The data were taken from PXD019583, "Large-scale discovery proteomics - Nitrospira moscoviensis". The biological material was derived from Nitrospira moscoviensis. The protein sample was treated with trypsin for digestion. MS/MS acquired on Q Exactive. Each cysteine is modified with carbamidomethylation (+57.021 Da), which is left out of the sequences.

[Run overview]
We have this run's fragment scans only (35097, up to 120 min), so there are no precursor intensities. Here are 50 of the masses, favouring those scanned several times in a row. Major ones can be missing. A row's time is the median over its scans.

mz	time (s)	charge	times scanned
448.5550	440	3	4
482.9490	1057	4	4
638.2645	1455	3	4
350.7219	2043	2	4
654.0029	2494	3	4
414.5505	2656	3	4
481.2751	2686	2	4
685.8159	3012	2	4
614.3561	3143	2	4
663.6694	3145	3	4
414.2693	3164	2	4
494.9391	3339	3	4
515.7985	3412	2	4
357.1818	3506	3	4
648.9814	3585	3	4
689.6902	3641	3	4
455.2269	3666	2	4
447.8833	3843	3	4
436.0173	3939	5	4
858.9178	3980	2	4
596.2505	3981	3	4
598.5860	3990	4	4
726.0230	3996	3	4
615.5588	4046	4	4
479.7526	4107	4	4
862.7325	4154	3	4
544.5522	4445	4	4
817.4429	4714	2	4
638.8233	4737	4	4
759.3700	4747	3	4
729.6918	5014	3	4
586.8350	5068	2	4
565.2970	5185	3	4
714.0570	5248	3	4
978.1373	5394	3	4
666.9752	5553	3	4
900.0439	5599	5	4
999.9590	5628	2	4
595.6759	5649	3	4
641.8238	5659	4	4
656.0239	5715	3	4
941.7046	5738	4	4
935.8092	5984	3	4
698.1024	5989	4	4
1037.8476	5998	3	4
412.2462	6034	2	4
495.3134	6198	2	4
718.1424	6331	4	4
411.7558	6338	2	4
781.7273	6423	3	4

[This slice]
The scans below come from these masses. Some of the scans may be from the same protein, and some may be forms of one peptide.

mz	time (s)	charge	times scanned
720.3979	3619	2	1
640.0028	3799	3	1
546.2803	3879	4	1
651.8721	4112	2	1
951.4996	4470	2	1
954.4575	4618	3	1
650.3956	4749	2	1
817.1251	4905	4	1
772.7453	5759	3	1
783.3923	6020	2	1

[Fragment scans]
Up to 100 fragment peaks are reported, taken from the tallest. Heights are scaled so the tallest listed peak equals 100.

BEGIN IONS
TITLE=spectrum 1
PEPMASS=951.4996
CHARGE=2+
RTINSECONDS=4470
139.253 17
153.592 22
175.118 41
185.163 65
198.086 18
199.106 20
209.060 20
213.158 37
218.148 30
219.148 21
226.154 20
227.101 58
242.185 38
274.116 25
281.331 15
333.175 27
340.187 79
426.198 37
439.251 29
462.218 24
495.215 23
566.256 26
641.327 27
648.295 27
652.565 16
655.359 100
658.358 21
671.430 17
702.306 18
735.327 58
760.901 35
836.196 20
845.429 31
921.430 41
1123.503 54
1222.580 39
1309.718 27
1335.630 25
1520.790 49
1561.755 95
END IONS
Annotated peaks:
218.148 y2
333.175 y3
462.218 y4
648.295 y5
735.327 y6
921.430 y8
1123.503 y10
1222.580 y11
1561.755 y14
845.429 y15++
213.158 b2
185.163 a2
340.187 int. PEL
439.251 int. PELV
641.327 int. PELVAM
Assignment: VLKPELVAMSVSWEDAK
Confidence in the match: near certain
From: Sulfatase-modifying factor enzyme-like domain-containing protein (NITMOv2_3647, A0A0K2GGS3)

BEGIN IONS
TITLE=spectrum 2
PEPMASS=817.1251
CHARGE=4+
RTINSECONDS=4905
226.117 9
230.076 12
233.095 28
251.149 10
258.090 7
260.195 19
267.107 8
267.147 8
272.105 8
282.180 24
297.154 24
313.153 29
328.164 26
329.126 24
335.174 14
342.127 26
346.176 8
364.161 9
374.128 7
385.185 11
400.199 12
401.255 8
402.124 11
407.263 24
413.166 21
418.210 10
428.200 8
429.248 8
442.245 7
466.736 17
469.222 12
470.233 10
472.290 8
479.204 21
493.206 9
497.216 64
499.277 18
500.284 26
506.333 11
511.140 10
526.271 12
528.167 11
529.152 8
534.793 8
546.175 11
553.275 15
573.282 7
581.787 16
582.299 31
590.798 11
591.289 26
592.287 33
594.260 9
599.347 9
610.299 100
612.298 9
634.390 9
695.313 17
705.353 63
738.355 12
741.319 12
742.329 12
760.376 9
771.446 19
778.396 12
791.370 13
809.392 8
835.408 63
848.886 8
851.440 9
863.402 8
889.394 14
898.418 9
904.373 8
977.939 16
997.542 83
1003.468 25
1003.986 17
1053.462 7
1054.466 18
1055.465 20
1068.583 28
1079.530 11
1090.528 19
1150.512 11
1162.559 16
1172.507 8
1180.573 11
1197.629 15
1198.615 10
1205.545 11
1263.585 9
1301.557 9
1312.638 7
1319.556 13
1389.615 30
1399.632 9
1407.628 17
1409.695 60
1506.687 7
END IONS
Annotated peaks:
260.195 y2
407.263 y3
506.333 y4
634.390 y5
771.446 y6
997.542 y8
499.277 y8++
1068.583 y9
534.793 y9++
1197.629 y10
1312.638 y11
1409.695 y12
705.353 y12++
791.370 y14++
848.886 y15++
977.939 y18++
497.216 b4
610.299 b5
778.396 b7
835.408 b8
418.210 b8++
466.736 b9++
1079.530 b10
1180.573 b11
590.798 b11++
479.204 b4-H2O
592.287 b5-H2O
760.376 b7-H2O
1162.559 b11-H2O
581.787 b11-H2O++
233.095 a2
469.222 a4
226.117 int. PAG
230.076 int. ND
251.149 int. HI
267.107 int. EH
282.180 int. IPA
328.164 int. PFT-H2O
342.127 int. PDE
346.176 int. PFT
364.161 int. PEH
374.128 int. GSND
402.124 int. NDGD
413.166 int. PDEA
591.289 int. PEHQV
738.355 int. PEHQVF
Assignment: EMVHIPAGPFTMGSNDGDPDEAPEHQVFLK
Confidence in the match: near certain
From: Sulfatase-modifying factor enzyme-like domain-containing protein (NITMOv2_3647, A0A0K2GGS3)

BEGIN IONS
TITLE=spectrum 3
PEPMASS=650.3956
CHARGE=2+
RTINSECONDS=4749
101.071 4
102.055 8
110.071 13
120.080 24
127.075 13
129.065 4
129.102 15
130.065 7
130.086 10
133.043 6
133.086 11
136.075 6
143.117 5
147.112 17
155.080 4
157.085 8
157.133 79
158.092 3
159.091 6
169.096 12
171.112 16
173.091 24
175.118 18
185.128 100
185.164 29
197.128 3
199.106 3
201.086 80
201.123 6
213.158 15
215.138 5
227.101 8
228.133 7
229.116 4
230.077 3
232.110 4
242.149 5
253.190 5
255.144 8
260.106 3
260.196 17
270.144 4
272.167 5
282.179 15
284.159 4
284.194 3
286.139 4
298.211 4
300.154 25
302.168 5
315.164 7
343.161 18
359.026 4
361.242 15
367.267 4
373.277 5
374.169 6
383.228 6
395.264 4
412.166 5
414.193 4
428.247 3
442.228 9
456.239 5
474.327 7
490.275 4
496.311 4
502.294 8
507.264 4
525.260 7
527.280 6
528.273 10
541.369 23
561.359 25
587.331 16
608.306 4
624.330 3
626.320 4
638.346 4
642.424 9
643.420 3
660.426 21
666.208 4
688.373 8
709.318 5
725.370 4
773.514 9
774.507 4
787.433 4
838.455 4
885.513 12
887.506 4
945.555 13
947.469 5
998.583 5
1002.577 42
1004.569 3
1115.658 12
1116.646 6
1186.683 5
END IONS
Annotated peaks:
147.112 y1
260.196 y2
361.242 y3
474.327 y4
561.359 y5
660.426 y6
773.514 y7
945.555 y9
1002.577 y10
1115.658 y11
185.128 b2
298.211 b3
527.280 b6
129.102 y1-H2O
130.086 y1-NH3
157.133 a2
228.133 int. LGG
230.077 int. GGD
242.149 int. ALG
284.159 int. SLT-H2O
286.139 int. GDI
302.168 int. SLT
343.161 int. LGGD
Assignment: IALGGDIVSLTIK
Confidence in the match: near certain
From: Daunorubicin/doxorubicin resistance ATP-binding protein DrrA (drrA, A0A0K2G7I3)
Probable second peptide in the scan: IVAENPEFVCVTPFAPR (3+), giving y1 175.118, b2 213.158, b3 284.194, y4 490.275, y5 587.331, b6 624.330, y6 688.373, y8 947.469

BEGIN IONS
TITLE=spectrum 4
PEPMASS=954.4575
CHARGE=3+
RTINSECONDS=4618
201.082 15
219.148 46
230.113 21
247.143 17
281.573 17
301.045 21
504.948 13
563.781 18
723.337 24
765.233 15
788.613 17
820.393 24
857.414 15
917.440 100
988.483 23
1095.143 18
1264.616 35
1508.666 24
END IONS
Annotated peaks:
723.337 y7
820.393 y8
917.440 y9
988.483 y10
1264.616 y12
247.143 b2
857.414 b9-H2O
219.148 a2
230.113 int. TGA
Assignment: FVTGAANVDGAEDGYKYLAPPGSFEAGR at M+2
Confidence in the match: toss-up
From: Sulfatase-modifying factor enzyme-like domain-containing protein (NITMOv2_3647, A0A0K2GGS3), if the peptide is right

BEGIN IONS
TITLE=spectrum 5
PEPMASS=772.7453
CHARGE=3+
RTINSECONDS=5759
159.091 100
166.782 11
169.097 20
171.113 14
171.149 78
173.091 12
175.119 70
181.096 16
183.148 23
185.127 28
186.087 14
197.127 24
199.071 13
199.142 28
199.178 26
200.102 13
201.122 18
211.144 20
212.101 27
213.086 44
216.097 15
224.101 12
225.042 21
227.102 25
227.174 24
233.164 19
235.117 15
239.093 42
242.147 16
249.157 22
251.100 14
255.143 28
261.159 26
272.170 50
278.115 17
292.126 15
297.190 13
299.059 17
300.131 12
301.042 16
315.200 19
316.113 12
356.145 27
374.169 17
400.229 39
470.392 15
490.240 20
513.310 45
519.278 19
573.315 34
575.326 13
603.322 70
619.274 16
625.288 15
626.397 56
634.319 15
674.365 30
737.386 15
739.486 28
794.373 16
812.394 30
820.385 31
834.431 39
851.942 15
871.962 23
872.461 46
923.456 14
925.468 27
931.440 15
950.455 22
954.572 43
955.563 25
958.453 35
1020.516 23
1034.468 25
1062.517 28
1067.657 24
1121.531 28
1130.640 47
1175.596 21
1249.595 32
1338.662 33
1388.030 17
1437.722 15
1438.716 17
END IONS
Annotated peaks:
175.119 y1
272.170 y2
400.229 y3
513.310 y4
626.397 y5
739.486 y6
954.572 y8
1067.657 y9
490.240 b4
603.322 b5
958.453 b8
1121.531 b9
1249.595 b10
625.288 b10++
255.143 y2-NH3
812.394 b7-NH3
575.326 a5
356.145 int. PEE
Assignment: DRFALPEEYQLSQILIQPR
Confidence in the match: near certain
From: Putative Peptidylprolyl isomerase (NITMOv2_4629, A0A0K2GJ80)

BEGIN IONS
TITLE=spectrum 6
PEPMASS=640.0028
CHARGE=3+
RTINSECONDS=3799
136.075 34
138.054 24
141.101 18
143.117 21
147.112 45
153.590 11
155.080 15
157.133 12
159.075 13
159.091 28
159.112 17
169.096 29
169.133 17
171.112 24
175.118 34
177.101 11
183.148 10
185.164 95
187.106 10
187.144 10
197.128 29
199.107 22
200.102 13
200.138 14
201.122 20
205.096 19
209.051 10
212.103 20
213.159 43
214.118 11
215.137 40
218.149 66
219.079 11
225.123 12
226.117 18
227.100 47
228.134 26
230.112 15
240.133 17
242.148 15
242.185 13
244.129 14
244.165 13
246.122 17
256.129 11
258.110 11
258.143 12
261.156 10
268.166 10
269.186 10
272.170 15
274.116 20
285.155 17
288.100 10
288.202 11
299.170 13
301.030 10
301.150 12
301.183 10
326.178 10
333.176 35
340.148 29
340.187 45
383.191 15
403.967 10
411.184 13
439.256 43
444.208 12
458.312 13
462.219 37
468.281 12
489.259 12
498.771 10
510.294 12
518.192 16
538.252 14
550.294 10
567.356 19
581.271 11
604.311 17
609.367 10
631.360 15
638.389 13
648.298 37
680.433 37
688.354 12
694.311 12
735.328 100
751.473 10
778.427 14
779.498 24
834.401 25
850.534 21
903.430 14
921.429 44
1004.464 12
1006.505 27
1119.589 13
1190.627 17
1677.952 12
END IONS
Compared with scan 1, the neutral mass is about 16.00 Da heavier. Shared peaks include scan 1's b2, y2, y3, y4, y5, y6 and y8.
Annotated peaks:
147.112 y1
218.149 y2
333.176 y3
462.219 y4
648.298 y5
735.328 y6
834.401 y7
921.429 y8
213.159 b2
567.356 b5
680.433 b6
779.498 b7
850.534 b8
200.138 y2-H2O
201.122 y2-NH3
444.208 y4-H2O
903.430 y8-H2O
1004.464 y9-CH4SO
185.164 a2
340.187 int. PEL
439.256 int. PELV
468.281 int. LKPE
510.294 int. PELVA
159.091 Imm-W
Assignment: VLKPELVAM(+15.99)SVSWEDAK
Confidence in the match: near certain
From: Sulfatase-modifying factor enzyme-like domain-containing protein (NITMOv2_3647, A0A0K2GGS3)

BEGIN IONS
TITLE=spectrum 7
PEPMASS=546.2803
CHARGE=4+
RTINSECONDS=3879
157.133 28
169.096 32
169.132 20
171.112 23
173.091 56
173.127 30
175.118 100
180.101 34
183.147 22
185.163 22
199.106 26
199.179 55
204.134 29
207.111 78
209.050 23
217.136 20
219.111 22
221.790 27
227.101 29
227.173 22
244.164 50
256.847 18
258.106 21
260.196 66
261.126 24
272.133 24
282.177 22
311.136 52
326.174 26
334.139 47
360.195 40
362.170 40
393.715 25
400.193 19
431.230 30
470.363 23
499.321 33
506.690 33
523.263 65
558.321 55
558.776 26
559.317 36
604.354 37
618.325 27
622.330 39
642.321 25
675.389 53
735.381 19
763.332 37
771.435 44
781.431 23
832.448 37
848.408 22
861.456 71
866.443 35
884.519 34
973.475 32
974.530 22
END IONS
Annotated peaks:
604.354 y5
675.389 y6
861.456 y8
431.230 y8++
974.530 y9
763.332 b7
973.475 b9
393.715 y7-H2O++
207.111 a2
Assignment: AYGERGELPSFIGEAGPFRK at M+1
Confidence in the match: very likely
From: HTH cro/C1-type domain-containing protein (NITMOv2_1394, A0A0K2GA19)

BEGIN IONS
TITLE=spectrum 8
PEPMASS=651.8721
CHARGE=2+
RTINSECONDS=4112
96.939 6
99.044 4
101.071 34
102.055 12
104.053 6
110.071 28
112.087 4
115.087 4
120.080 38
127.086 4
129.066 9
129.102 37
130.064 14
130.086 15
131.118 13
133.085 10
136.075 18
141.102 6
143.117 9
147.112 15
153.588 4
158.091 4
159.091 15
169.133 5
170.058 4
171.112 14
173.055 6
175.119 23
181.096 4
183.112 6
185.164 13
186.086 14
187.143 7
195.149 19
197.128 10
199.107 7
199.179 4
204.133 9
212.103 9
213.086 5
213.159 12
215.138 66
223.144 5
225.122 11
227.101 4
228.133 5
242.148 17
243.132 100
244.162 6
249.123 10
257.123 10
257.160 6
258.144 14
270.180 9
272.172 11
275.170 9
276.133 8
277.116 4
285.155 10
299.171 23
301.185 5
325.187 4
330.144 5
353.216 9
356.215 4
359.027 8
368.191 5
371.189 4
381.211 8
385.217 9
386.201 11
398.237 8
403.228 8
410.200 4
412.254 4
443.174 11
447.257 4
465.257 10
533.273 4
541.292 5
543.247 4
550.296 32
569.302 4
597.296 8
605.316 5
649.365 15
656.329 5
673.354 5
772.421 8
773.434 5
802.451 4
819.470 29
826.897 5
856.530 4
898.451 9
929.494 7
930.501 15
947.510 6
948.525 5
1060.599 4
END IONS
Annotated peaks:
147.112 y1
275.170 y2
403.228 y3
550.296 y4
649.365 y5
325.187 y5++
819.470 y7
1060.599 y9
243.132 b2
356.215 b3
541.292 b5
129.102 y1-H2O
130.086 y1-NH3
257.160 y2-H2O
258.144 y2-NH3
385.217 y3-H2O
386.201 y3-NH3
533.273 y4-NH3
802.451 y7-NH3
930.501 y8-NH3
225.122 b2-H2O
215.138 a2
270.180 int. GLV
299.171 int. IQG
371.189 int. EIQ
398.237 int. QGLV
412.254 int. IQGL
101.071 Imm-Q
102.055 Imm-E
120.080 Imm-F
Assignment: LEIQGLVFQQK
Confidence in the match: near certain
From: Putative Peptidylprolyl isomerase (NITMOv2_4629, A0A0K2GJ80)

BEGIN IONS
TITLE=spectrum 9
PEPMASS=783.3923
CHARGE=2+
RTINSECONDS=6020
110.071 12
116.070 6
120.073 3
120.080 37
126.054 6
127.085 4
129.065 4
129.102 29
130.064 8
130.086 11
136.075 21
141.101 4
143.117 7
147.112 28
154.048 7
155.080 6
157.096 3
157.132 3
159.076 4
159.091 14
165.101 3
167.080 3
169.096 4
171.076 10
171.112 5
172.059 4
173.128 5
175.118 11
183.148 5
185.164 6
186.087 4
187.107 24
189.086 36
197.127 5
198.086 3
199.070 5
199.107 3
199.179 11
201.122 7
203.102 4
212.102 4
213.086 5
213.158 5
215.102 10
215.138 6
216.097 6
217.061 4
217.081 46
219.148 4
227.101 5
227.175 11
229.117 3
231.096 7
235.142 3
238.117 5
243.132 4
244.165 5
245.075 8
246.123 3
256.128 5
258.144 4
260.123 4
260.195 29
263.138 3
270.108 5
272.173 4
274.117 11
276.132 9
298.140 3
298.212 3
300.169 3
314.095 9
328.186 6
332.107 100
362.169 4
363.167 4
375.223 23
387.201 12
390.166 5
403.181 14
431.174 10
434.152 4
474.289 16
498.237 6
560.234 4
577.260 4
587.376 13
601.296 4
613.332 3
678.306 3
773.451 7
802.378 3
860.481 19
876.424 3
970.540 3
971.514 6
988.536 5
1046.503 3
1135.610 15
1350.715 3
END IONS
Annotated peaks:
147.112 y1
260.195 y2
375.223 y3
474.289 y4
587.376 y5
773.451 y6
860.481 y7
988.536 y8
1135.610 y9
217.081 b2
332.107 b3
431.174 b4
129.102 y1-H2O
130.086 y1-NH3
971.514 y8-NH3
199.070 b2-H2O
314.095 b3-H2O
560.234 b5-H2O
189.086 a2
403.181 a4
185.164 int. LV-CO
187.107 int. DV-CO
198.086 int. QS-H2O
201.122 int. DL-CO
213.158 int. LV
215.102 int. DV
216.097 int. QS
229.117 int. DL
245.075 int. ED
246.123 int. SW-CO
272.173 int. WL-CO
274.117 int. SW
276.132 int. FQ
300.169 int. WL
328.186 int. LVD
362.169 int. DVF
363.167 int. FQS
387.201 int. SWL
120.080 Imm-F
159.091 Imm-W
Assignment: SEDVFQSWLVDLK
Confidence in the match: near certain
From: Putative Peptidylprolyl isomerase (NITMOv2_4629, A0A0K2GJ80)

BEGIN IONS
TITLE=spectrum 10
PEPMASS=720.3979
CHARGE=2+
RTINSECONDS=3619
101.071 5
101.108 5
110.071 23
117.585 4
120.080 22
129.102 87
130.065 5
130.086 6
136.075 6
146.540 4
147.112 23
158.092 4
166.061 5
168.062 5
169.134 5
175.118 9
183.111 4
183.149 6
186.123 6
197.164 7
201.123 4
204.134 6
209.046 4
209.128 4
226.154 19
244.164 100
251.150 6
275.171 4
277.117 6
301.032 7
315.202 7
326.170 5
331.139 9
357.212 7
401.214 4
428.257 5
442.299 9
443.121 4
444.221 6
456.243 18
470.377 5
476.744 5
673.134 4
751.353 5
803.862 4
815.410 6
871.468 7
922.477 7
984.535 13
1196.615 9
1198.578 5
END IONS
Annotated peaks:
147.112 y1
244.164 y2
456.243 y4
357.212 b3
871.468 b8
129.102 y1-H2O
130.086 y1-NH3
226.154 y2-H2O
476.744 y9-H2O++
101.108 a1
326.170 int. LPD
331.139 int. CGL
Assignment: KLDIACGLLPDPK
Confidence in the match: very likely
From: Daunorubicin/doxorubicin resistance ATP-binding protein DrrA (drrA, A0A0K2G7I3)

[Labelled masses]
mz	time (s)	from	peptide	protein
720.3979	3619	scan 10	KLDIACGLLPDPK	drrA
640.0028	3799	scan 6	VLKPELVAM(+15.99)SVSWEDAK	Sulfatase-modifying factor enzyme-like domain-containing protein (A0A0K2GGS3)
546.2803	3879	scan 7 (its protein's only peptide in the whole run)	AYGERGELPSFIGEAGPFRK at M+1	HTH cro/C1-type domain-containing protein (A0A0K2GA19) (rests on one peptide)
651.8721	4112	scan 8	LEIQGLVFQQK	Putative Peptidylprolyl isomerase (A0A0K2GJ80)
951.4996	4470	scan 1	VLKPELVAMSVSWEDAK	Sulfatase-modifying factor enzyme-like domain-containing protein (A0A0K2GGS3)
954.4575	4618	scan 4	FVTGAANVDGAEDGYKYLAPPGSFEAGR at M+2 (uncertain)	Sulfatase-modifying factor enzyme-like domain-containing protein (A0A0K2GGS3), if the peptide is right
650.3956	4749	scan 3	IALGGDIVSLTIK	drrA
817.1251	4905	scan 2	EMVHIPAGPFTMGSNDGDPDEAPEHQVFLK	Sulfatase-modifying factor enzyme-like domain-containing protein (A0A0K2GGS3)
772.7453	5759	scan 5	DRFALPEEYQLSQILIQPR	Putative Peptidylprolyl isomerase (A0A0K2GJ80)
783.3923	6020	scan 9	SEDVFQSWLVDLK	Putative Peptidylprolyl isomerase (A0A0K2GJ80)

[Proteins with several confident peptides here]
- Scans 1, 2 and 6: 2 peptides of Sulfatase-modifying factor enzyme-like domain-containing protein (NITMOv2_3647, A0A0K2GGS3). These scans cover residues 71-100 and 138-154 of its 304 residues. Scan 4 may belong here too.
- Scans 3 and 10: 2 peptides of Daunorubicin/doxorubicin resistance ATP-binding protein DrrA (drrA, A0A0K2G7I3). These scans cover residues 145-157 and 226-238 of its 322 residues.
- Scans 5, 8 and 9: 3 peptides of Putative Peptidylprolyl isomerase (NITMOv2_4629, A0A0K2GJ80). These scans cover residues 176-194 and 293-316 of its 325 residues.